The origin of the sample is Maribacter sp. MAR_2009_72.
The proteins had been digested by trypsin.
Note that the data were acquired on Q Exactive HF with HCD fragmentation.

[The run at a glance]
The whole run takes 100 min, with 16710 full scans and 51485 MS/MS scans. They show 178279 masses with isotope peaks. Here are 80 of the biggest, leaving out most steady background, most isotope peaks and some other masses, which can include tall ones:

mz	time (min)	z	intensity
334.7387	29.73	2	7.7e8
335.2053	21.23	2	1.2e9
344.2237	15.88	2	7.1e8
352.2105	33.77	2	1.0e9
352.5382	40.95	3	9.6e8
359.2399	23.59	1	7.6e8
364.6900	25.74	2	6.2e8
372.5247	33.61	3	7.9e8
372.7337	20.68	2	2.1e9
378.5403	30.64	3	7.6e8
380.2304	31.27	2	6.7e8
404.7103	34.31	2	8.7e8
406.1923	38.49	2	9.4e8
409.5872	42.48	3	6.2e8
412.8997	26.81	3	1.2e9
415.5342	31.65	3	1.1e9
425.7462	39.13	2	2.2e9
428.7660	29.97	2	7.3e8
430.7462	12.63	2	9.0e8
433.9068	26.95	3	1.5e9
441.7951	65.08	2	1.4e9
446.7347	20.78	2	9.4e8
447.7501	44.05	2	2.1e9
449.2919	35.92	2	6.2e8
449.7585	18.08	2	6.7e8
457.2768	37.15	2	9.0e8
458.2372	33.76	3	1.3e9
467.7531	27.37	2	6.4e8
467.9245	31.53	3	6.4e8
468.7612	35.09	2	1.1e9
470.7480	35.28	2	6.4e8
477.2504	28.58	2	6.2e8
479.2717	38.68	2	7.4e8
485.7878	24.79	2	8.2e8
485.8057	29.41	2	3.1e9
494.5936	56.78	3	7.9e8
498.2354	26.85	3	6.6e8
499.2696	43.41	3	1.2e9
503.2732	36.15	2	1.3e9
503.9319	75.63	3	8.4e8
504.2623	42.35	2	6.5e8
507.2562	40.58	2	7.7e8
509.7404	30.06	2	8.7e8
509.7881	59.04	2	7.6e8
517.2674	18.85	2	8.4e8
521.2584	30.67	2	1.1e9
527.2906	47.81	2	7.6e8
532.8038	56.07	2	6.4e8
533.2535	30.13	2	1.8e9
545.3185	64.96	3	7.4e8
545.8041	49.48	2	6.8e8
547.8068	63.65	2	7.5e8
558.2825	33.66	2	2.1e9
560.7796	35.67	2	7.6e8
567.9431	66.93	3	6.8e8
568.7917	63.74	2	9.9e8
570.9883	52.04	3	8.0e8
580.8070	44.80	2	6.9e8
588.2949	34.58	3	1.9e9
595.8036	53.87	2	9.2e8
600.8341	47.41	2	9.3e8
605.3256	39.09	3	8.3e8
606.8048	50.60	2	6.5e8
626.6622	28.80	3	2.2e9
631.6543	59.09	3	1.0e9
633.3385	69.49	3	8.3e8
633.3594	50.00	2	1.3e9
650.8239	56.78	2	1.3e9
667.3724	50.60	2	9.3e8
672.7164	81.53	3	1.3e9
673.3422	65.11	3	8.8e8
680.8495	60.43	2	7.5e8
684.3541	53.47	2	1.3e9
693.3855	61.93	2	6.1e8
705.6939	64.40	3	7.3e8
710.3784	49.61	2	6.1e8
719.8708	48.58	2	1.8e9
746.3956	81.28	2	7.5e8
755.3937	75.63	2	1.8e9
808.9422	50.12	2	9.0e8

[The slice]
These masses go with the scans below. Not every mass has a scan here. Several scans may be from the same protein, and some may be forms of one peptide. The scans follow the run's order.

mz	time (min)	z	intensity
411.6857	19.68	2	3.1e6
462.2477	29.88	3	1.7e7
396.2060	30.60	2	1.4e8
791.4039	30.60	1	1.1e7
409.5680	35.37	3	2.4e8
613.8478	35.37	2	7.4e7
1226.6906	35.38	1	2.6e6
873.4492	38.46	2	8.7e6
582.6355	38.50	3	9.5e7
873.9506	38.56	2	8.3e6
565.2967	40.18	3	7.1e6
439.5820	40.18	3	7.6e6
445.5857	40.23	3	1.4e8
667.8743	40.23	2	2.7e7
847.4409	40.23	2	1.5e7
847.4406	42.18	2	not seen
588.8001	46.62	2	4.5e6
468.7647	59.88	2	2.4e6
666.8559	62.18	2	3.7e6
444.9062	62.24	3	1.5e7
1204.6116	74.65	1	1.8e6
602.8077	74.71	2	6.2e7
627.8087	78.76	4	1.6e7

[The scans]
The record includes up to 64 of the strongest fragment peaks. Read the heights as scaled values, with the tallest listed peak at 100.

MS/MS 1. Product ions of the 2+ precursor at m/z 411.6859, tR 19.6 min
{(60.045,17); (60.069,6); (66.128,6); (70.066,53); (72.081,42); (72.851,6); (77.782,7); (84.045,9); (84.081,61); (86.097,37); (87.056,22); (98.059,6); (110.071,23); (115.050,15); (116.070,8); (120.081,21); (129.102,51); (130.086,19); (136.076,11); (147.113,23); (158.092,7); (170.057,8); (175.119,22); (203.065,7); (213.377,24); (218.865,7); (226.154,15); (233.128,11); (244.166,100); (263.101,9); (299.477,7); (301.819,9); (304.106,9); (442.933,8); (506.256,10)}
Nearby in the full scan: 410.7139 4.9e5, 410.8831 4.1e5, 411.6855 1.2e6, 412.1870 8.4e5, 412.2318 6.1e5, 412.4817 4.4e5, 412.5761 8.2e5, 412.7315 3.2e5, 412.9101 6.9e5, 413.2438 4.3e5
Match: GGSDFDPK
Match probability: 0.80
From: Glutamate dehydrogenase (SAMN05192545_3652, A0ABY0UYU2, Maribacter dokdonensis), if the peptide is right
Matched peaks:
{(60.045,17) imm. S; (60.069,6) ?; (66.128,6) ?; (70.066,53) imm. P; (72.081,42) ?; (72.851,6) ?; (77.782,7) ?; (84.045,9) ?; (84.081,61) imm. K-NH3; (86.097,37) ?; (87.056,22) a2+; (98.059,6) ?; (110.071,23) ?; (115.050,15) b2+; (116.070,8) ?; (120.081,21) imm. F; (129.102,51) y1-H2O+; (130.086,19) y1-NH3+; (136.076,11) ?; (147.113,23) y1+; (158.092,7) ?; (170.057,8) ?; (175.119,22) ?; (203.065,7) ?; (213.377,24) ?; (218.865,7) ?; (226.154,15) y2-H2O+; (233.128,11) ?; (244.166,100) y2+; (263.101,9) ?; (299.477,7) ?; (301.819,9) ?; (304.106,9) ?; (442.933,8) ?; (506.256,10) y4+}

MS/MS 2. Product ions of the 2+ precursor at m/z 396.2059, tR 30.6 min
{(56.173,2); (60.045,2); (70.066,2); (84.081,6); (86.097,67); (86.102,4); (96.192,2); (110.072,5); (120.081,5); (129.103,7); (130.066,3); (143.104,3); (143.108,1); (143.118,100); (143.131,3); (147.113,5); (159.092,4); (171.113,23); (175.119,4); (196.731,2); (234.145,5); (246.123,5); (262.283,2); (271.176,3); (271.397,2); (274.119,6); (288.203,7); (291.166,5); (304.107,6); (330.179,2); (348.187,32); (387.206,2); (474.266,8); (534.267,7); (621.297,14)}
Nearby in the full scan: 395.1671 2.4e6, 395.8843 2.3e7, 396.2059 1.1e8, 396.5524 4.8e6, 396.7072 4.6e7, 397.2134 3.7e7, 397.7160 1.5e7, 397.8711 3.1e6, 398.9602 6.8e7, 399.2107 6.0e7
Match: GLSWGGSK
Match probability: 0.99
From: Glutamate dehydrogenase (SAMN05192545_3652, A0ABY0UYU2, Maribacter dokdonensis)
Matched peaks:
{(56.173,2) ?; (60.045,2) imm. S; (70.066,2) ?; (84.081,6) imm. K-NH3; (86.097,67) imm. L/I; (86.102,4) ?; (96.192,2) ?; (110.072,5) ?; (120.081,5) ?; (129.103,7) y1-H2O+; (130.066,3) ?; (143.104,3) ?; (143.108,1) ?; (143.118,100) a2+; (143.131,3) ?; (147.113,5) y1+; (159.092,4) imm. W; (171.113,23) b2+; (175.119,4) ?; (196.731,2) ?; (234.145,5) y2+; (246.123,5) int(SW-CO); (262.283,2) ?; (271.176,3) ?; (271.397,2) ?; (274.119,6) int(SW); (288.203,7) ?; (291.166,5) y3+; (304.107,6) ?; (330.179,2) y4-H2O+; (348.187,32) y4+; (387.206,2) ?; (474.266,8) ?; (534.267,7) y5+; (621.297,14) y6+}

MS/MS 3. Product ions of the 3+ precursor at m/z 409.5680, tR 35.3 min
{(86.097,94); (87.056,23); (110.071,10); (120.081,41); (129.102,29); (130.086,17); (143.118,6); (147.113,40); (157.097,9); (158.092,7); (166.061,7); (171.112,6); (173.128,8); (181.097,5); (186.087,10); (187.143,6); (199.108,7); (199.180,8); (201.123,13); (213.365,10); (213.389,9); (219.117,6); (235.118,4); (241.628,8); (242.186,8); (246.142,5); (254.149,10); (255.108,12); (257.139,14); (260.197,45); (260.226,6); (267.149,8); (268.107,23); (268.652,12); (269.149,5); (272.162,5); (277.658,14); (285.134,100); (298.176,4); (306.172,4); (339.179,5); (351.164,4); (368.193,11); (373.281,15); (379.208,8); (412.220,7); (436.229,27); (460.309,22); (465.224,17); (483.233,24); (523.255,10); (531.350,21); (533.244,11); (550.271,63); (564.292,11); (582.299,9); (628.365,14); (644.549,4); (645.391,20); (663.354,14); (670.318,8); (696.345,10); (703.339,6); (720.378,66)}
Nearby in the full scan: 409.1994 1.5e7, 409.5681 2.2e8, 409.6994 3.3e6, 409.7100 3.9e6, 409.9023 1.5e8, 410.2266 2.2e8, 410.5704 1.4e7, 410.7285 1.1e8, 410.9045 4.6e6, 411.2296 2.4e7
Match: FHPTVNASILK
Match probability: 0.99
From: Glutamate dehydrogenase (SAMN05192545_3652, A0ABY0UYU2, Maribacter dokdonensis)
Matched peaks:
{(86.097,94) imm. L/I; (87.056,23) imm. N; (110.071,10) imm. H; (120.081,41) imm. F; (129.102,29) y1-H2O+; (130.086,17) y1-NH3+; (143.118,6) ?; (147.113,40) y1+; (157.097,9) ?; (158.092,7) int(NA-CO); (166.061,7) ?; (171.112,6) int(PT-CO); (173.128,8) int(TV-CO); (181.097,5) int(PT-H2O); (186.087,10) int(NA); (187.143,6) y3++; (199.108,7) int(PT); (199.180,8) ?; (201.123,13) int(TV); (213.365,10) ?; (213.389,9) ?; (219.117,6) ?; (235.118,4) int(HP); (241.628,8) ?; (242.186,8) y2-H2O+; (246.142,5) ?; (254.149,10) int(ASI-H2O); (255.108,12) ?; (257.139,14) a2+; (260.197,45) y2+; (260.226,6) ?; (267.149,8) ?; (268.107,23) ?; (268.652,12) ?; (269.149,5) ?; (272.162,5) int(ASI); (277.658,14) ?; (285.134,100) b2+; (298.176,4) int(PTV); (306.172,4) ?; (339.179,5) ?; (351.164,4) ?; (368.193,11) ?; (373.281,15) y3+; (379.208,8) ?; (412.220,7) int(PTVN); (436.229,27) ?; (460.309,22) y4+; (465.224,17) b4-H2O+; (483.233,24) b4+; (523.255,10) ?; (531.350,21) y5+; (533.244,11) ?; (550.271,63) ?; (564.292,11) b5-H2O+; (582.299,9) b5+; (628.365,14) y6-NH3+; (644.549,4) ?; (645.391,20) y6+; (663.354,14) ?; (670.318,8) ?; (696.345,10) b6+; (703.339,6) ?; (720.378,66) ?}
Probable second peptide in the scan: VGINGFGR (2+), giving b2+ 157.10, y3+ 379.21, y4+ 436.23, y5+ 550.27, y6+ 663.35, y7+ 720.38

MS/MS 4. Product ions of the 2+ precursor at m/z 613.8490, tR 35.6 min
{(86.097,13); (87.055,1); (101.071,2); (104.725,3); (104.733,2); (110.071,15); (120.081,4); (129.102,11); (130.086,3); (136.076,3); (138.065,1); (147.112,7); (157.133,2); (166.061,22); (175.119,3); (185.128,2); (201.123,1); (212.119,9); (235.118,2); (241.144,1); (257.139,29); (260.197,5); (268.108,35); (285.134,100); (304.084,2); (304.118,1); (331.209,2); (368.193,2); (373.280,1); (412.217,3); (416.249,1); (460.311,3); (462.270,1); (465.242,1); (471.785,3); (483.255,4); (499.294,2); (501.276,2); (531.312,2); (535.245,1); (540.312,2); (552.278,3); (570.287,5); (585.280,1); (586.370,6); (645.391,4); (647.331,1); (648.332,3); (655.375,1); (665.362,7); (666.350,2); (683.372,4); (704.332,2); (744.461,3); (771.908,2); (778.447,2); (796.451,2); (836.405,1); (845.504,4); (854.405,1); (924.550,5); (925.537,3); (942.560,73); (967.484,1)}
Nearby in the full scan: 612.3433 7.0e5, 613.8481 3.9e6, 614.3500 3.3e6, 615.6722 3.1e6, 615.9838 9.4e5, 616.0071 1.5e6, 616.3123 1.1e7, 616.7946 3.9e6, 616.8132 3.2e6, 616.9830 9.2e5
Same neutral mass as scan 3, at another charge and at about the same time. The peaks in common include scan 3's b2+, y1+, y2+, y3+, y4+ and y6+.
Match: FHPTVNASILK
Match probability: 0.99
From: Glutamate dehydrogenase (SAMN05192545_3652, A0ABY0UYU2, Maribacter dokdonensis)
Matched peaks:
{(86.097,13) imm. L/I; (87.055,1) imm. N; (101.071,2) ?; (104.725,3) ?; (104.733,2) ?; (110.071,15) imm. H; (120.081,4) imm. F; (129.102,11) y1-H2O+; (130.086,3) y1-NH3+; (136.076,3) ?; (138.065,1) ?; (147.112,7) y1+; (157.133,2) ?; (166.061,22) ?; (175.119,3) ?; (185.128,2) ?; (201.123,1) int(TV); (212.119,9) ?; (235.118,2) int(HP); (241.144,1) ?; (257.139,29) a2+; (260.197,5) y2+; (268.108,35) ?; (285.134,100) b2+; (304.084,2) ?; (304.118,1) ?; (331.209,2) ?; (368.193,2) ?; (373.280,1) y3+; (412.217,3) int(PTVN); (416.249,1) ?; (460.311,3) y4+; (462.270,1) ?; (465.242,1) ?; (471.785,3) y9++; (483.255,4) int(PTVNA); (499.294,2) ?; (501.276,2) ?; (531.312,2) y10-H2O++; (535.245,1) ?; (540.312,2) y10++; (552.278,3) ?; (570.287,5) int(PTVNAS); (585.280,1) ?; (586.370,6) ?; (645.391,4) y6+; (647.331,1) ?; (648.332,3) ?; (655.375,1) ?; (665.362,7) ?; (666.350,2) ?; (683.372,4) ?; (704.332,2) ?; (744.461,3) y7+; (771.908,2) ?; (778.447,2) ?; (796.451,2) ?; (836.405,1) b8-H2O+; (845.504,4) y8+; (854.405,1) b8+; (924.550,5) y9-H2O+; (925.537,3) y9-NH3+; (942.560,73) y9+; (967.484,1) ?}

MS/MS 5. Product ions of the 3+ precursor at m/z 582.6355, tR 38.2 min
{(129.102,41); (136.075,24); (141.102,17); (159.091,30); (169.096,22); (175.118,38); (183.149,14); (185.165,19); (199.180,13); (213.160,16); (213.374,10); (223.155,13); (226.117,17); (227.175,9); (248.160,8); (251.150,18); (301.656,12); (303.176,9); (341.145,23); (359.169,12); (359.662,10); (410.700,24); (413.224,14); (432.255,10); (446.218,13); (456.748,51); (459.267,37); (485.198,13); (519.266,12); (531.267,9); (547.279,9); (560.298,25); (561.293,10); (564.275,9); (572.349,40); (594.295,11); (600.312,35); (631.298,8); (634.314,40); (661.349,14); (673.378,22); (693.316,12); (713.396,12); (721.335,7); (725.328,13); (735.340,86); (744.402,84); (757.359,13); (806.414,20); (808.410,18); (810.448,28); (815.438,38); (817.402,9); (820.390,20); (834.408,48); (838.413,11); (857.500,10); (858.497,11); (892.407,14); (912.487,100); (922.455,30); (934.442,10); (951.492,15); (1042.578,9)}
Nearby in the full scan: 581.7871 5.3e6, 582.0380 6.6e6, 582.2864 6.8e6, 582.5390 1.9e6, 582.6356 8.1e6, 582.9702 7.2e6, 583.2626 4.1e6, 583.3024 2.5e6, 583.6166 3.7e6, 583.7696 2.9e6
Match: HIGPNTDVPAGDIGVGAR
Match probability: 0.99
From: Glutamate dehydrogenase (SAMN05192545_3652, A0ABY0UYU2, Maribacter dokdonensis)
Matched peaks:
{(129.102,41) ?; (136.075,24) ?; (141.102,17) int(PA-CO); (159.091,30) ?; (169.096,22) int(PA); (175.118,38) y1+; (183.149,14) ?; (185.165,19) ?; (199.180,13) ?; (213.160,16) ?; (213.374,10) ?; (223.155,13) a2+; (226.117,17) int(PAG); (227.175,9) ?; (248.160,8) ?; (251.150,18) b2+; (301.656,12) b6-H2O++; (303.176,9) y3+; (341.145,23) int(PAGD); (359.169,12) b7-H2O++; (359.662,10) b7-NH3++; (410.700,24) ?; (413.224,14) ?; (432.255,10) ?; (446.218,13) ?; (456.748,51) y10++; (459.267,37) y5+; (485.198,13) ?; (519.266,12) b5+; (531.267,9) ?; (547.279,9) ?; (560.298,25) ?; (561.293,10) ?; (564.275,9) ?; (572.349,40) y6+; (594.295,11) ?; (600.312,35) ?; (631.298,8) ?; (634.314,40) ?; (661.349,14) ?; (673.378,22) ?; (693.316,12) ?; (713.396,12) ?; (721.335,7) ?; (725.328,13) ?; (735.340,86) b7+; (744.402,84) y8+; (757.359,13) ?; (806.414,20) a8+; (808.410,18) ?; (810.448,28) ?; (815.438,38) y9+; (817.402,9) ?; (820.390,20) ?; (834.408,48) b8+; (838.413,11) ?; (857.500,10) ?; (858.497,11) ?; (892.407,14) ?; (912.487,100) y10+; (922.455,30) ?; (934.442,10) ?; (951.492,15) ?; (1042.578,9) ?}

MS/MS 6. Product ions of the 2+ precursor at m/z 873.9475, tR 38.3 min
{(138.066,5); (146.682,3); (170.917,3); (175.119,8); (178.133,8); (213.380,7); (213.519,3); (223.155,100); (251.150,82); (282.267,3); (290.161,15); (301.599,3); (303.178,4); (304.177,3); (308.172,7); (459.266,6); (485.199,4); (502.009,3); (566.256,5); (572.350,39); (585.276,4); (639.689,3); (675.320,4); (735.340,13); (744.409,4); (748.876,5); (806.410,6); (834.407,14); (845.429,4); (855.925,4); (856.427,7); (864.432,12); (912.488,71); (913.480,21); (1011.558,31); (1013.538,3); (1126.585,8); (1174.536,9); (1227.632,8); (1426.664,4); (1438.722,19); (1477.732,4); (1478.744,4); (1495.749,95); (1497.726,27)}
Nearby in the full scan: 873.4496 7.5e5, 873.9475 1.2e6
Match: HIGPNTDVPAGDIGVGAR picked at isotope +1
Match probability: 0.99
From: Glutamate dehydrogenase (SAMN05192545_3652, A0ABY0UYU2, Maribacter dokdonensis)
Matched peaks:
{(138.066,5) ?; (146.682,3) ?; (170.917,3) ?; (175.119,8) y1+; (178.133,8) ?; (213.380,7) ?; (213.519,3) ?; (223.155,100) a2+; (251.150,82) b2+; (282.267,3) ?; (290.161,15) b3-H2O+; (301.599,3) ?; (303.178,4) y3+; (304.177,3) ?; (308.172,7) b3+; (459.266,6) y5+; (485.199,4) ?; (502.009,3) ?; (566.256,5) ?; (572.350,39) y6+; (585.276,4) ?; (639.689,3) ?; (675.320,4) ?; (735.340,13) b7+; (744.409,4) ?; (748.876,5) ?; (806.410,6) a8+; (834.407,14) b8+; (845.429,4) ?; (855.925,4) ?; (856.427,7) ?; (864.432,12) ?; (912.488,71) y10+; (913.480,21) ?; (1011.558,31) y11+; (1013.538,3) ?; (1126.585,8) y12+; (1174.536,9) b12+; (1227.632,8) y13+; (1426.664,4) ?; (1438.722,19) y15+; (1477.732,4) y16-H2O+; (1478.744,4) y16-H2O+ iso1; (1495.749,95) y16+; (1497.726,27) ?}

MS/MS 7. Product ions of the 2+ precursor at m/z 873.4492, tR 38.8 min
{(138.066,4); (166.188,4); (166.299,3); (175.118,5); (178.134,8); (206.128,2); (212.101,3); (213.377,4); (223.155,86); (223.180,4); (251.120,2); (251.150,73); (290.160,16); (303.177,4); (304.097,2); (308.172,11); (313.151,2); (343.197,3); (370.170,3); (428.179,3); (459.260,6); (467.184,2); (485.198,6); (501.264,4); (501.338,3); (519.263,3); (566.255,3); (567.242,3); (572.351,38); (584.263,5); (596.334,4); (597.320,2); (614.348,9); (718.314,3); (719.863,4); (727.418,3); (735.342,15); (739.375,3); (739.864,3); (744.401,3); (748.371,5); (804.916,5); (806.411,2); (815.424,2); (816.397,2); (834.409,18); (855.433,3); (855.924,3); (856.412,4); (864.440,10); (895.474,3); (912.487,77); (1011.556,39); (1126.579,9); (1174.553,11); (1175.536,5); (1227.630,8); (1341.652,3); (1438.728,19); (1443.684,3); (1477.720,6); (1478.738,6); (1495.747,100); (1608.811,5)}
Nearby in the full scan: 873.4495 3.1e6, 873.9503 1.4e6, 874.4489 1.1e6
Same neutral mass as scan 5, in a different charge state. The peaks in common include scan 5's b8+, y1+, y3+, y5+, y6+, y8+, y9+ and y10+.
Match: HIGPNTDVPAGDIGVGAR
Match probability: 0.99
From: Glutamate dehydrogenase (SAMN05192545_3652, A0ABY0UYU2, Maribacter dokdonensis)
Matched peaks:
{(138.066,4) ?; (166.188,4) ?; (166.299,3) ?; (175.118,5) y1+; (178.134,8) ?; (206.128,2) ?; (212.101,3) int(PN); (213.377,4) ?; (223.155,86) a2+; (223.180,4) ?; (251.120,2) ?; (251.150,73) b2+; (290.160,16) b3-H2O+; (303.177,4) y3+; (304.097,2) ?; (308.172,11) b3+; (313.151,2) int(PNT); (343.197,3) ?; (370.170,3) int(GPNT); (428.179,3) int(PNTD); (459.260,6) y5+; (467.184,2) ?; (485.198,6) ?; (501.264,4) b5-H2O+; (501.338,3) ?; (519.263,3) b5+; (566.255,3) ?; (567.242,3) ?; (572.351,38) y6+; (584.263,5) ?; (596.334,4) ?; (597.320,2) ?; (614.348,9) ?; (718.314,3) b7-NH3+; (719.863,4) y15++; (727.418,3) ?; (735.342,15) b7+; (739.375,3) y16-H2O++; (739.864,3) y16-NH3++; (744.401,3) y8+; (748.371,5) y16++; (804.916,5) y17++; (806.411,2) a8+; (815.424,2) y9+; (816.397,2) b8-H2O+; (834.409,18) b8+; (855.433,3) ?; (855.924,3) ?; (856.412,4) ?; (864.440,10) p-H2O++; (895.474,3) y10-NH3+; (912.487,77) y10+; (1011.556,39) y11+; (1126.579,9) y12+; (1174.553,11) b12+; (1175.536,5) ?; (1227.630,8) y13+; (1341.652,3) y14+; (1438.728,19) y15+; (1443.684,3) ?; (1477.720,6) y16-H2O+; (1478.738,6) y16-NH3+; (1495.747,100) y16+; (1608.811,5) y17+}

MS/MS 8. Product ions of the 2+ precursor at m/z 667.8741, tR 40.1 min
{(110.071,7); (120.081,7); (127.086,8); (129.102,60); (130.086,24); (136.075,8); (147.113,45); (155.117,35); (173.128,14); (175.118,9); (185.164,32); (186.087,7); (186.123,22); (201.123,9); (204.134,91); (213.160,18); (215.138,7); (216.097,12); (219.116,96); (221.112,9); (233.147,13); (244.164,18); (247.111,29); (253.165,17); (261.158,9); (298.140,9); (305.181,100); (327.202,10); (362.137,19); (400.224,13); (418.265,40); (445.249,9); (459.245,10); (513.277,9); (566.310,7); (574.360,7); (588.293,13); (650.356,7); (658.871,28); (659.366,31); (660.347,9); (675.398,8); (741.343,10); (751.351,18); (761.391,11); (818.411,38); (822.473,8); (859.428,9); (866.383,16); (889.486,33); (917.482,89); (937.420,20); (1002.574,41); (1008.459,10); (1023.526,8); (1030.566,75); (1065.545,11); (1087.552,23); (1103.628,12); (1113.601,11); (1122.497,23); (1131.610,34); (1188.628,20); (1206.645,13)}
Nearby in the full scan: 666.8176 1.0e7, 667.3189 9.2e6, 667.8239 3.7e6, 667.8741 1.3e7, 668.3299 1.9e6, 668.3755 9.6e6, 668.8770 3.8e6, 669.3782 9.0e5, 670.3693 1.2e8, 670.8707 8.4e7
Match: IRNEFTGVLTGK
Match probability: 0.99
From: Glutamate dehydrogenase (SAMN05192545_3652, A0ABY0UYU2, Maribacter dokdonensis)
Matched peaks:
{(110.071,7) ?; (120.081,7) imm. F; (127.086,8) ?; (129.102,60) y1-H2O+; (130.086,24) y1-NH3+; (136.075,8) ?; (147.113,45) y1+; (155.117,35) ?; (173.128,14) ?; (175.118,9) ?; (185.164,32) int(VL-CO); (186.087,7) ?; (186.123,22) y2-H2O+; (201.123,9) ?; (204.134,91) y2+; (213.160,18) int(VL); (215.138,7) int(LT); (216.097,12) ?; (219.116,96) ?; (221.112,9) ?; (233.147,13) ?; (244.164,18) ?; (247.111,29) ?; (253.165,17) b2-NH3+; (261.158,9) ?; (298.140,9) ?; (305.181,100) y3+; (327.202,10) ?; (362.137,19) ?; (400.224,13) ?; (418.265,40) y4+; (445.249,9) ?; (459.245,10) b8++; (513.277,9) b4+; (566.310,7) b10++; (574.360,7) y6+; (588.293,13) ?; (650.356,7) ?; (658.871,28) p-H2O++; (659.366,31) p-NH3++; (660.347,9) b5+; (675.398,8) y7+; (741.343,10) ?; (751.351,18) ?; (761.391,11) b6+; (818.411,38) b7+; (822.473,8) y8+; (859.428,9) ?; (866.383,16) ?; (889.486,33) a8+; (917.482,89) b8+; (937.420,20) ?; (1002.574,41) a9+; (1008.459,10) ?; (1023.526,8) ?; (1030.566,75) b9+; (1065.545,11) y10+; (1087.552,23) ?; (1103.628,12) ?; (1113.601,11) b10-H2O+; (1122.497,23) ?; (1131.610,34) b10+; (1188.628,20) b11+; (1206.645,13) ?}

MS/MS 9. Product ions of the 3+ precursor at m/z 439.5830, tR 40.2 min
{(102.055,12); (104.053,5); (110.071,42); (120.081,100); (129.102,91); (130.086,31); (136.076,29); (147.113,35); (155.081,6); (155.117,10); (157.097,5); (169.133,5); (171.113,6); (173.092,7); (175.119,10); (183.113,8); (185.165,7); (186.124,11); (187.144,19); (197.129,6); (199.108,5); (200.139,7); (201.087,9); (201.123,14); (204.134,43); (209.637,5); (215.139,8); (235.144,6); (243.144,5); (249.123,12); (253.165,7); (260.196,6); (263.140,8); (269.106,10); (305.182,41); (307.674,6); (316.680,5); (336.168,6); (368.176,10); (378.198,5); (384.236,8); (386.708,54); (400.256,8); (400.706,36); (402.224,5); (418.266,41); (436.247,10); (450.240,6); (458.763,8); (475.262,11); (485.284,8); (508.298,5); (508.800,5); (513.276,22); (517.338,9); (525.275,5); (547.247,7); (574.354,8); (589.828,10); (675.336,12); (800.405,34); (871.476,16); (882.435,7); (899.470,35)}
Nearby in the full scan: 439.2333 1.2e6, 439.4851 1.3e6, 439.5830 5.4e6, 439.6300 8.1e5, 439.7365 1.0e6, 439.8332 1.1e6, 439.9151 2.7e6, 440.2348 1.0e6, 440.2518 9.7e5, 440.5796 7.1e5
Against scan 8, the neutral mass is about 18.01 Da lighter. Recurring here: scan 8's b4+, y1+, y2+, y3+, y4+ and y6+. Moved by the same mass, divided by the ion's charge: scan 8's b7+ to 800.41, b8+ to 899.47, b8++ to 450.24.
Match: IRNEFT(-h2o)GVLTGK
Match probability: 0.85
From: Glutamate dehydrogenase (SAMN05192545_3652, A0ABY0UYU2, Maribacter dokdonensis)
Matched peaks:
{(102.055,12) imm. E; (104.053,5) ?; (110.071,42) ?; (120.081,100) imm. F; (129.102,91) y1-H2O+; (130.086,31) y1-NH3+; (136.076,29) ?; (147.113,35) y1+; (155.081,6) ?; (155.117,10) ?; (157.097,5) int(GV); (169.133,5) ?; (171.113,6) ?; (173.092,7) ?; (175.119,10) ?; (183.113,8) ?; (185.165,7) ?; (186.124,11) y2-H2O+; (187.144,19) int(LT-CO); (197.129,6) int(LT-H2O); (199.108,5) ?; (200.139,7) ?; (201.087,9) ?; (201.123,14) y4-NH3++; (204.134,43) y2+; (209.637,5) y4++; (215.139,8) int(LT); (235.144,6) ?; (243.144,5) ?; (249.123,12) ?; (253.165,7) b2-NH3+; (260.196,6) ?; (263.140,8) ?; (269.106,10) ?; (305.182,41) y3+; (307.674,6) ?; (316.680,5) ?; (336.168,6) ?; (368.176,10) ?; (378.198,5) ?; (384.236,8) b3+; (386.708,54) ?; (400.256,8) y4-H2O+; (400.706,36) b7++; (402.224,5) ?; (418.266,41) y4+; (436.247,10) ?; (450.240,6) b8++; (458.763,8) ?; (475.262,11) ?; (485.284,8) a4+; (508.298,5) ?; (508.800,5) ?; (513.276,22) b4+; (517.338,9) y5+; (525.275,5) ?; (547.247,7) ?; (574.354,8) y6+; (589.828,10) ?; (675.336,12) ?; (800.405,34) b7+; (871.476,16) a8+; (882.435,7) ?; (899.470,35) b8+}

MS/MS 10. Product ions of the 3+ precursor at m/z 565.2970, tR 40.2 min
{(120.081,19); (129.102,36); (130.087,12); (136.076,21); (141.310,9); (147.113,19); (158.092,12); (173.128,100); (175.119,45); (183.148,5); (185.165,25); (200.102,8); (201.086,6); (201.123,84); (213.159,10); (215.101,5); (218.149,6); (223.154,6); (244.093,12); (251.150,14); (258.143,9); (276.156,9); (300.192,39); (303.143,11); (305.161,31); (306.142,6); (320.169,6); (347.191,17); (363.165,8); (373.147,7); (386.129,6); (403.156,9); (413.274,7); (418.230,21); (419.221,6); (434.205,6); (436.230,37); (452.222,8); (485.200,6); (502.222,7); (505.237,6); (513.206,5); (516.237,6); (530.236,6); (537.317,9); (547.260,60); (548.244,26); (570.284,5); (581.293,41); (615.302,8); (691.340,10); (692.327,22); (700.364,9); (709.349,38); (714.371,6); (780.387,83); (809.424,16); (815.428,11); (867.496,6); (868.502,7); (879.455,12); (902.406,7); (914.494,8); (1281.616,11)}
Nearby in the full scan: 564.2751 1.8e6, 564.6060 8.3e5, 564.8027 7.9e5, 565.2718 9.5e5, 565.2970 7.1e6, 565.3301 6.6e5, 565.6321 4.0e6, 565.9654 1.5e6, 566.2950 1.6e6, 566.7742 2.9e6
Match: TVVISGSGNVAQYAAEK
Match probability: 0.99
From: Glutamate dehydrogenase (SAMN05192545_3652, A0ABY0UYU2, Maribacter dokdonensis)
Matched peaks:
{(120.081,19) ?; (129.102,36) y1-H2O+; (130.087,12) y1-NH3+; (136.076,21) imm. Y; (141.310,9) ?; (147.113,19) y1+; (158.092,12) ?; (173.128,100) a2+; (175.119,45) ?; (183.148,5) ?; (185.165,25) int(VI-CO); (200.102,8) int(AQ); (201.086,6) int(AE); (201.123,84) b2+; (213.159,10) int(VI); (215.101,5) ?; (218.149,6) ?; (223.154,6) ?; (244.093,12) ?; (251.150,14) ?; (258.143,9) y2-H2O+; (276.156,9) y2+; (300.192,39) b3+; (303.143,11) ?; (305.161,31) ?; (306.142,6) int(YAA); (320.169,6) ?; (347.191,17) y3+; (363.165,8) int(AQY); (373.147,7) ?; (386.129,6) ?; (403.156,9) ?; (413.274,7) b4+; (418.230,21) y4+; (419.221,6) ?; (434.205,6) int(AQYA); (436.230,37) ?; (452.222,8) ?; (485.200,6) ?; (502.222,7) ?; (505.237,6) ?; (513.206,5) ?; (516.237,6) ?; (530.236,6) ?; (537.317,9) ?; (547.260,60) ?; (548.244,26) ?; (570.284,5) ?; (581.293,41) y5+; (615.302,8) ?; (691.340,10) y6-H2O+; (692.327,22) y6-NH3+; (700.364,9) ?; (709.349,38) y6+; (714.371,6) ?; (780.387,83) y7+; (809.424,16) ?; (815.428,11) b9+; (867.496,6) ?; (868.502,7) ?; (879.455,12) y8+; (902.406,7) ?; (914.494,8) b10+; (1281.616,11) y13+}

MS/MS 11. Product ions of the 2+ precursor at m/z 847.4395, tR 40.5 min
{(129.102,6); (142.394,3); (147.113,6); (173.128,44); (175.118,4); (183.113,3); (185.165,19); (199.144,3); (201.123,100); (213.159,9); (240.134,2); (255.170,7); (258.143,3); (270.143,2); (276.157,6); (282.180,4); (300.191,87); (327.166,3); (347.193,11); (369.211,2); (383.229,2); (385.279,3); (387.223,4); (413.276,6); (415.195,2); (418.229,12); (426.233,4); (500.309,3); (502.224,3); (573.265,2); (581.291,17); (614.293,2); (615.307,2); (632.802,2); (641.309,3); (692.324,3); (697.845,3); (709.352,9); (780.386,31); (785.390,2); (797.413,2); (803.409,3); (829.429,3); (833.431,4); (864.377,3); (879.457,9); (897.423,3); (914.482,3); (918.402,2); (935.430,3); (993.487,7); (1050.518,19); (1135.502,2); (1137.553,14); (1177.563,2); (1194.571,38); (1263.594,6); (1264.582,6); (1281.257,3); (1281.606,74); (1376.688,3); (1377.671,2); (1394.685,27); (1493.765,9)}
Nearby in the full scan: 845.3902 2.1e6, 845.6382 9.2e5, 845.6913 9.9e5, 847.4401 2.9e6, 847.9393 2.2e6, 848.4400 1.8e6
The same neutral mass as scan 10, in a different charge state and at about the same time. Recurring here: scan 10's y2+, y3+, y4+, y5+, y6+, y7+, y8+ and y13+.
Match: TVVISGSGNVAQYAAEK
Match probability: 0.99
From: Glutamate dehydrogenase (SAMN05192545_3652, A0ABY0UYU2, Maribacter dokdonensis)
Matched peaks:
{(129.102,6) y1-H2O+; (142.394,3) ?; (147.113,6) y1+; (173.128,44) a2+; (175.118,4) ?; (183.113,3) b2-H2O+; (185.165,19) int(VI-CO); (199.144,3) int(VV); (201.123,100) b2+; (213.159,9) int(VI); (240.134,2) ?; (255.170,7) ?; (258.143,3) y2-H2O+; (270.143,2) ?; (276.157,6) y2+; (282.180,4) b3-H2O+; (300.191,87) b3+; (327.166,3) ?; (347.193,11) y3+; (369.211,2) ?; (383.229,2) ?; (385.279,3) a4+; (387.223,4) ?; (413.276,6) b4+; (415.195,2) ?; (418.229,12) y4+; (426.233,4) ?; (500.309,3) b5+; (502.224,3) ?; (573.265,2) ?; (581.291,17) y5+; (614.293,2) ?; (615.307,2) ?; (632.802,2) y13-NH3++; (641.309,3) y13++; (692.324,3) y6-NH3+; (697.845,3) y14++; (709.352,9) y6+; (780.386,31) y7+; (785.390,2) ?; (797.413,2) b9-H2O+; (803.409,3) ?; (829.429,3) ?; (833.431,4) ?; (864.377,3) ?; (879.457,9) y8+; (897.423,3) ?; (914.482,3) b10+; (918.402,2) ?; (935.430,3) ?; (993.487,7) y9+; (1050.518,19) y10+; (1135.502,2) ?; (1137.553,14) y11+; (1177.563,2) y12-NH3+; (1194.571,38) y12+; (1263.594,6) y13-H2O+; (1264.582,6) y13-NH3+; (1281.257,3) ?; (1281.606,74) y13+; (1376.688,3) y14-H2O+; (1377.671,2) y14-NH3+; (1394.685,27) y14+; (1493.765,9) y15+}

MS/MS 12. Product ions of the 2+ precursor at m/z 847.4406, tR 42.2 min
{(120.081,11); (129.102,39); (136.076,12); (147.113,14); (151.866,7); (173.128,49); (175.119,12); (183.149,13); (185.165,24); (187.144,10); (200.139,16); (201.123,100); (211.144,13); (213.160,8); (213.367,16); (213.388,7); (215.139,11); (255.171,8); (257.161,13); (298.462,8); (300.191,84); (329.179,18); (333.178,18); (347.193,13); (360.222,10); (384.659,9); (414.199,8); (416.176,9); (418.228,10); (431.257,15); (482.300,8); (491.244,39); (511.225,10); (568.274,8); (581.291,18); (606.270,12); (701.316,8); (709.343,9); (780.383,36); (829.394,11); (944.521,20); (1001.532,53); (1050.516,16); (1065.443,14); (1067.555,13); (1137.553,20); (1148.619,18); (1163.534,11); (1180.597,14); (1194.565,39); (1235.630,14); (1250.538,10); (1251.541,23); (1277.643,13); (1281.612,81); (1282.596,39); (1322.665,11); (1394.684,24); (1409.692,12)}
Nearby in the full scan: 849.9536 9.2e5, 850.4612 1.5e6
The same precursor as scan 11, but 2 min later. Shared peaks include that scan's y5+, y6+, y7+, y10+, y11+, y12+, y13+ and y14+.
Match: TVVISGSGNVAQYAAEK
Match probability: 0.99
From: Glutamate dehydrogenase (SAMN05192545_3652, A0ABY0UYU2, Maribacter dokdonensis)
Matched peaks:
{(120.081,11) ?; (129.102,39) y1-H2O+; (136.076,12) imm. Y; (147.113,14) y1+; (151.866,7) ?; (173.128,49) a2+; (175.119,12) ?; (183.149,13) ?; (185.165,24) int(VI-CO); (187.144,10) ?; (200.139,16) ?; (201.123,100) b2+; (211.144,13) ?; (213.160,8) int(VI); (213.367,16) ?; (213.388,7) ?; (215.139,11) ?; (255.171,8) ?; (257.161,13) ?; (298.462,8) ?; (300.191,84) b3+; (329.179,18) y3-H2O+; (333.178,18) ?; (347.193,13) y3+; (360.222,10) ?; (384.659,9) ?; (414.199,8) ?; (416.176,9) ?; (418.228,10) y4+; (431.257,15) ?; (482.300,8) b5-H2O+; (491.244,39) ?; (511.225,10) ?; (568.274,8) ?; (581.291,18) y5+; (606.270,12) ?; (701.316,8) ?; (709.343,9) y6+; (780.383,36) y7+; (829.394,11) ?; (944.521,20) ?; (1001.532,53) ?; (1050.516,16) y10+; (1065.443,14) ?; (1067.555,13) ?; (1137.553,20) y11+; (1148.619,18) ?; (1163.534,11) ?; (1180.597,14) ?; (1194.565,39) y12+; (1235.630,14) ?; (1250.538,10) ?; (1251.541,23) ?; (1277.643,13) ?; (1281.612,81) y13+; (1282.596,39) ?; (1322.665,11) ?; (1394.684,24) y14+; (1409.692,12) ?}
Probable second peptide in the scan: GGGLSSSFGGGGTQIAGGVK (2+), giving y4+ 360.22, y5+ 431.26, y12+ 1001.53, y14+ 1235.63, y15+ 1322.67, y16+ 1409.69

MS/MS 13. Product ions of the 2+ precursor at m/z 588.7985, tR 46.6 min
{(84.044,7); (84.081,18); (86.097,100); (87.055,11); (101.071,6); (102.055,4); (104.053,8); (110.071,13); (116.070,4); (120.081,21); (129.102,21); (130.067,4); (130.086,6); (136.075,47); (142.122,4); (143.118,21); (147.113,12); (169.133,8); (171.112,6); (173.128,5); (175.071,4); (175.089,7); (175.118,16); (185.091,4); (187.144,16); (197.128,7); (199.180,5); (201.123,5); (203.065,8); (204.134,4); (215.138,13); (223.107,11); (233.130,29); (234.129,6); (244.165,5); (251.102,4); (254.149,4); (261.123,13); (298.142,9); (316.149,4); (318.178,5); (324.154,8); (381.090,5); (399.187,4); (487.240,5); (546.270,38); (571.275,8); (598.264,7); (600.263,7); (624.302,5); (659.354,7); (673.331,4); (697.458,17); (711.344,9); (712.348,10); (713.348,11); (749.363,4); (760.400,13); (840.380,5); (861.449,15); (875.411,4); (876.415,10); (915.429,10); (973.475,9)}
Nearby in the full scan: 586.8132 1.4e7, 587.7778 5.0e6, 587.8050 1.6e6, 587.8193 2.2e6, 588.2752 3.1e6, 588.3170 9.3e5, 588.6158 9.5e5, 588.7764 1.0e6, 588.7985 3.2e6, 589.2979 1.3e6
Match: N(deam)SLTTLPMGGGK
Match probability: 0.98
From: Glutamate dehydrogenase (SAMN05192545_3652, A0ABY0UYU2, Maribacter dokdonensis)
Matched peaks:
{(84.044,7) ?; (84.081,18) imm. K-NH3; (86.097,100) imm. L/I; (87.055,11) ?; (101.071,6) ?; (102.055,4) ?; (104.053,8) imm. M; (110.071,13) ?; (116.070,4) ?; (120.081,21) ?; (129.102,21) y1-H2O+; (130.067,4) ?; (130.086,6) y1-NH3+; (136.075,47) ?; (142.122,4) ?; (143.118,21) ?; (147.113,12) y1+; (169.133,8) ?; (171.112,6) ?; (173.128,5) ?; (175.071,4) a2+; (175.089,7) ?; (175.118,16) ?; (185.091,4) ?; (187.144,16) ?; (197.128,7) ?; (199.180,5) ?; (201.123,5) ?; (203.065,8) b2+; (204.134,4) y2+; (215.138,13) ?; (223.107,11) ?; (233.130,29) ?; (234.129,6) ?; (244.165,5) ?; (251.102,4) ?; (254.149,4) ?; (261.123,13) ?; (298.142,9) b3-H2O+; (316.149,4) b3+; (318.178,5) y4+; (324.154,8) ?; (381.090,5) ?; (399.187,4) b4-H2O+; (487.240,5) ?; (546.270,38) y6+; (571.275,8) ?; (598.264,7) ?; (600.263,7) ?; (624.302,5) ?; (659.354,7) y7+; (673.331,4) ?; (697.458,17) ?; (711.344,9) ?; (712.348,10) ?; (713.348,11) ?; (749.363,4) ?; (760.400,13) y8+; (840.380,5) ?; (861.449,15) y9+; (875.411,4) ?; (876.415,10) ?; (915.429,10) ?; (973.475,9) ?}

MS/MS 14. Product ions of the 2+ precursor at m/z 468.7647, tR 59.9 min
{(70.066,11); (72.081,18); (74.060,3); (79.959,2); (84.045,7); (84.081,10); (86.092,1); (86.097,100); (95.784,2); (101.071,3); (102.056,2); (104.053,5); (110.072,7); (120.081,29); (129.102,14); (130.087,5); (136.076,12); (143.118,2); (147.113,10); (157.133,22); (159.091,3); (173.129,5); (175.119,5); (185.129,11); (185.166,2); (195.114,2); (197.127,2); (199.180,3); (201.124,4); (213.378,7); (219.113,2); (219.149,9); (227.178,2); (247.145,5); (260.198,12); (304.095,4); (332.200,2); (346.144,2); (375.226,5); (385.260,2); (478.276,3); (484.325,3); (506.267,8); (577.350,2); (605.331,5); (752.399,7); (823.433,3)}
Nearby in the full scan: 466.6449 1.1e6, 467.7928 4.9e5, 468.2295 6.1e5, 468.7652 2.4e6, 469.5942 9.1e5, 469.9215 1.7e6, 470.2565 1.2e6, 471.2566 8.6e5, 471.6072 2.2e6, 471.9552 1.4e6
Match: LAFVMDLK
Match probability: 0.99
From: Glutamate dehydrogenase (SAMN05192545_3652, A0ABY0UYU2, Maribacter dokdonensis)
Matched peaks:
{(70.066,11) ?; (72.081,18) imm. V; (74.060,3) ?; (79.959,2) ?; (84.045,7) ?; (84.081,10) imm. K-NH3; (86.092,1) ?; (86.097,100) imm. L/I; (95.784,2) ?; (101.071,3) ?; (102.056,2) ?; (104.053,5) imm. M; (110.072,7) ?; (120.081,29) imm. F; (129.102,14) y1-H2O+; (130.087,5) y1-NH3+; (136.076,12) ?; (143.118,2) ?; (147.113,10) y1+; (157.133,22) a2+; (159.091,3) ?; (173.129,5) ?; (175.119,5) ?; (185.129,11) b2+; (185.166,2) ?; (195.114,2) ?; (197.127,2) ?; (199.180,3) ?; (201.124,4) ?; (213.378,7) ?; (219.113,2) int(AF); (219.149,9) int(FV-CO); (227.178,2) ?; (247.145,5) int(FV); (260.198,12) y2+; (304.095,4) ?; (332.200,2) b3+; (346.144,2) int(VMD); (375.226,5) y3+; (385.260,2) ?; (478.276,3) ?; (484.325,3) ?; (506.267,8) y4+; (577.350,2) ?; (605.331,5) y5+; (752.399,7) y6+; (823.433,3) y7+}

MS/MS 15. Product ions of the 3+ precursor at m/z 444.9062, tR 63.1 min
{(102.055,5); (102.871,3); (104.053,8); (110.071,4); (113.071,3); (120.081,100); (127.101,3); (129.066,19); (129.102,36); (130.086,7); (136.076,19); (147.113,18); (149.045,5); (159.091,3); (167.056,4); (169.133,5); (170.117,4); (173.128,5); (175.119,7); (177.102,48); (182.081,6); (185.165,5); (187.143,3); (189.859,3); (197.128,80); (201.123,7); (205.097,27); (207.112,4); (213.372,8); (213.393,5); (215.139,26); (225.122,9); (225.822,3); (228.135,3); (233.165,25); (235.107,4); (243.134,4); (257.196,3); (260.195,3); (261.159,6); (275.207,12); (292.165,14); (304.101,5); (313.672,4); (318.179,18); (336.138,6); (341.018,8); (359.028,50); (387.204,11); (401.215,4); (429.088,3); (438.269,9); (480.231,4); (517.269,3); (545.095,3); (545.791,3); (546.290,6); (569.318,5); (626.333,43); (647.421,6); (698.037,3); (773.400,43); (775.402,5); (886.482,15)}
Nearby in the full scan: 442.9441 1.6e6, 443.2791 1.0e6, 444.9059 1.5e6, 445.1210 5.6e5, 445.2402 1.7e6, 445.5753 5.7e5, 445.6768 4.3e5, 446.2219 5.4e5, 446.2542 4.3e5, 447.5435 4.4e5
Match: EIGFLFGMYKK
Match probability: 0.99
From: Glutamate dehydrogenase (SAMN05192545_3652, A0ABY0UYU2, Maribacter dokdonensis)
Matched peaks:
{(102.055,5) a1+; (102.871,3) ?; (104.053,8) imm. M; (110.071,4) ?; (113.071,3) ?; (120.081,100) imm. F; (127.101,3) ?; (129.066,19) ?; (129.102,36) y1-H2O+; (130.086,7) y1-NH3+; (136.076,19) imm. Y; (147.113,18) y1+; (149.045,5) ?; (159.091,3) ?; (167.056,4) ?; (169.133,5) ?; (170.117,4) ?; (173.128,5) ?; (175.119,7) ?; (177.102,48) int(GF-CO); (182.081,6) ?; (185.165,5) ?; (187.143,3) ?; (189.859,3) ?; (197.128,80) ?; (201.123,7) ?; (205.097,27) int(GF); (207.112,4) ?; (213.372,8) ?; (213.393,5) ?; (215.139,26) a2+; (225.122,9) b2-H2O+; (225.822,3) ?; (228.135,3) ?; (233.165,25) int(FL-CO); (235.107,4) ?; (243.134,4) b2+; (257.196,3) y2-H2O+; (260.195,3) ?; (261.159,6) int(FL); (275.207,12) y2+; (292.165,14) int(YK); (304.101,5) ?; (313.672,4) y5++; (318.179,18) int(IGF); (336.138,6) int(FGM); (341.018,8) ?; (359.028,50) ?; (387.204,11) y6++; (401.215,4) ?; (429.088,3) ?; (438.269,9) y3+; (480.231,4) ?; (517.269,3) ?; (545.095,3) ?; (545.791,3) y9++; (546.290,6) ?; (569.318,5) ?; (626.333,43) y5+; (647.421,6) ?; (698.037,3) ?; (773.400,43) y6+; (775.402,5) ?; (886.482,15) y7+}

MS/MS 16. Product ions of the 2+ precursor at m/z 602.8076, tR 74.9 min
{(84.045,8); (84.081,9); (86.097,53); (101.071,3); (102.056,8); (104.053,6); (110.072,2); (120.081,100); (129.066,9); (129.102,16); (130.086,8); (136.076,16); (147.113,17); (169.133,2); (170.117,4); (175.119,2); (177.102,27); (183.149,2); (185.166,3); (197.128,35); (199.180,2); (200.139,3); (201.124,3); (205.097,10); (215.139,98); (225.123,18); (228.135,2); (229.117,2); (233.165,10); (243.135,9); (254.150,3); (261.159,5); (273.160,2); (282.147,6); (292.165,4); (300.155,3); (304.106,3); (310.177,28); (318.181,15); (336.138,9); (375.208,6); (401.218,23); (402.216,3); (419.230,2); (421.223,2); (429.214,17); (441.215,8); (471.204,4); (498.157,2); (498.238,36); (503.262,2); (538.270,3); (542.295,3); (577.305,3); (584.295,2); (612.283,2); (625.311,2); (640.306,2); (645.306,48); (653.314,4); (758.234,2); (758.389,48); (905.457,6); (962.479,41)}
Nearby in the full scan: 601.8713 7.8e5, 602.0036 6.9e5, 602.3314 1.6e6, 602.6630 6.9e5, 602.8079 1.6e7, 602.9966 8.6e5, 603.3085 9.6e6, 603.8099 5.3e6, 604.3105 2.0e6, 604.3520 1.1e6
Against scan 15, this peptide measures about 128.10 Da lighter. Recurring here: scan 15's b2+ and y1+. Shifted by that mass: that scan's y3+ to 310.18 (y2+ here), y5+ to 498.24 (y4+ here), y6+ to 645.31 (y5+ here), y7+ to 758.39 (y6+ here).
Match: EIGFLFGMYK
Match probability: 0.99
From: Glutamate dehydrogenase (SAMN05192545_3652, A0ABY0UYU2, Maribacter dokdonensis)
Matched peaks:
{(84.045,8) imm. E-H2O; (84.081,9) imm. K-NH3; (86.097,53) imm. L/I; (101.071,3) ?; (102.056,8) a1+; (104.053,6) imm. M; (110.072,2) ?; (120.081,100) imm. F; (129.066,9) ?; (129.102,16) y1-H2O+; (130.086,8) y1-NH3+; (136.076,16) imm. Y; (147.113,17) y1+; (169.133,2) ?; (170.117,4) ?; (175.119,2) ?; (177.102,27) int(GF-CO); (183.149,2) ?; (185.166,3) ?; (197.128,35) ?; (199.180,2) ?; (200.139,3) ?; (201.124,3) ?; (205.097,10) int(GF); (215.139,98) a2+; (225.123,18) b2-H2O+; (228.135,2) ?; (229.117,2) ?; (233.165,10) int(FL-CO); (243.135,9) b2+; (254.150,3) ?; (261.159,5) int(FL); (273.160,2) ?; (282.147,6) b3-H2O+; (292.165,4) y2-H2O+; (300.155,3) b3+; (304.106,3) ?; (310.177,28) y2+; (318.181,15) int(IGF); (336.138,9) int(FGM); (375.208,6) ?; (401.218,23) ?; (402.216,3) ?; (419.230,2) ?; (421.223,2) ?; (429.214,17) b4-H2O+; (441.215,8) y3+; (471.204,4) ?; (498.157,2) ?; (498.238,36) y4+; (503.262,2) ?; (538.270,3) ?; (542.295,3) b5-H2O+; (577.305,3) ?; (584.295,2) ?; (612.283,2) ?; (625.311,2) ?; (640.306,2) ?; (645.306,48) y5+; (653.314,4) ?; (758.234,2) ?; (758.389,48) y6+; (905.457,6) y7+; (962.479,41) y8+}

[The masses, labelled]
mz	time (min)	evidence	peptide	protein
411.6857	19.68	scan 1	GGSDFDPK (uncertain)	Glutamate dehydrogenase (A0ABY0UYU2), if the peptide is right
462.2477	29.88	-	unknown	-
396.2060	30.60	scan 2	GLSWGGSK	Glutamate dehydrogenase (A0ABY0UYU2)
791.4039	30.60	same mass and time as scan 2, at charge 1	GLSWGGSK	Glutamate dehydrogenase (A0ABY0UYU2)
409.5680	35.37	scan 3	FHPTVNASILK	Glutamate dehydrogenase (A0ABY0UYU2)
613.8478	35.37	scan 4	FHPTVNASILK	Glutamate dehydrogenase (A0ABY0UYU2)
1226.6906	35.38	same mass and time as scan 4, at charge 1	FHPTVNASILK	Glutamate dehydrogenase (A0ABY0UYU2)
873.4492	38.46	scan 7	HIGPNTDVPAGDIGVGAR	Glutamate dehydrogenase (A0ABY0UYU2)
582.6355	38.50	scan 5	HIGPNTDVPAGDIGVGAR	Glutamate dehydrogenase (A0ABY0UYU2)
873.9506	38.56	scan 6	HIGPNTDVPAGDIGVGAR picked at isotope +1	Glutamate dehydrogenase (A0ABY0UYU2)
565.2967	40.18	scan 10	TVVISGSGNVAQYAAEK	Glutamate dehydrogenase (A0ABY0UYU2)
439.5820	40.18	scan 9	IRNEFT(-h2o)GVLTGK	Glutamate dehydrogenase (A0ABY0UYU2)
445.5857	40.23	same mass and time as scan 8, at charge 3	IRNEFTGVLTGK	Glutamate dehydrogenase (A0ABY0UYU2)
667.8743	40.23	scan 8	IRNEFTGVLTGK	Glutamate dehydrogenase (A0ABY0UYU2)
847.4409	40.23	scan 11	TVVISGSGNVAQYAAEK	Glutamate dehydrogenase (A0ABY0UYU2)
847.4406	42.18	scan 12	TVVISGSGNVAQYAAEK	Glutamate dehydrogenase (A0ABY0UYU2)
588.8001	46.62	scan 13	N(deam)SLTTLPMGGGK	Glutamate dehydrogenase (A0ABY0UYU2)
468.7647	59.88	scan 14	LAFVMDLK	Glutamate dehydrogenase (A0ABY0UYU2)
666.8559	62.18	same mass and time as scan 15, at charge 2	EIGFLFGMYKK	Glutamate dehydrogenase (A0ABY0UYU2)
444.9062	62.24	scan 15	EIGFLFGMYKK	Glutamate dehydrogenase (A0ABY0UYU2)
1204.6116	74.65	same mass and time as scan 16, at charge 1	EIGFLFGMYK	Glutamate dehydrogenase (A0ABY0UYU2)
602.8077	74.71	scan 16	EIGFLFGMYK	Glutamate dehydrogenase (A0ABY0UYU2)
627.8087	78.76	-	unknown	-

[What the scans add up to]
- Scans 2, 3, 4, 5, 6, 7, 8, 9, 10, 11, 12, 13, 14, 15 and 16: 9 peptides of Glutamate dehydrogenase (SAMN05192545_3652, A0ABY0UYU2, Maribacter dokdonensis). These scans cover residues 95-105, 115-126, 155-203, 232-248 and 277-284 of its 447 residues. Scan 1 may belong here too.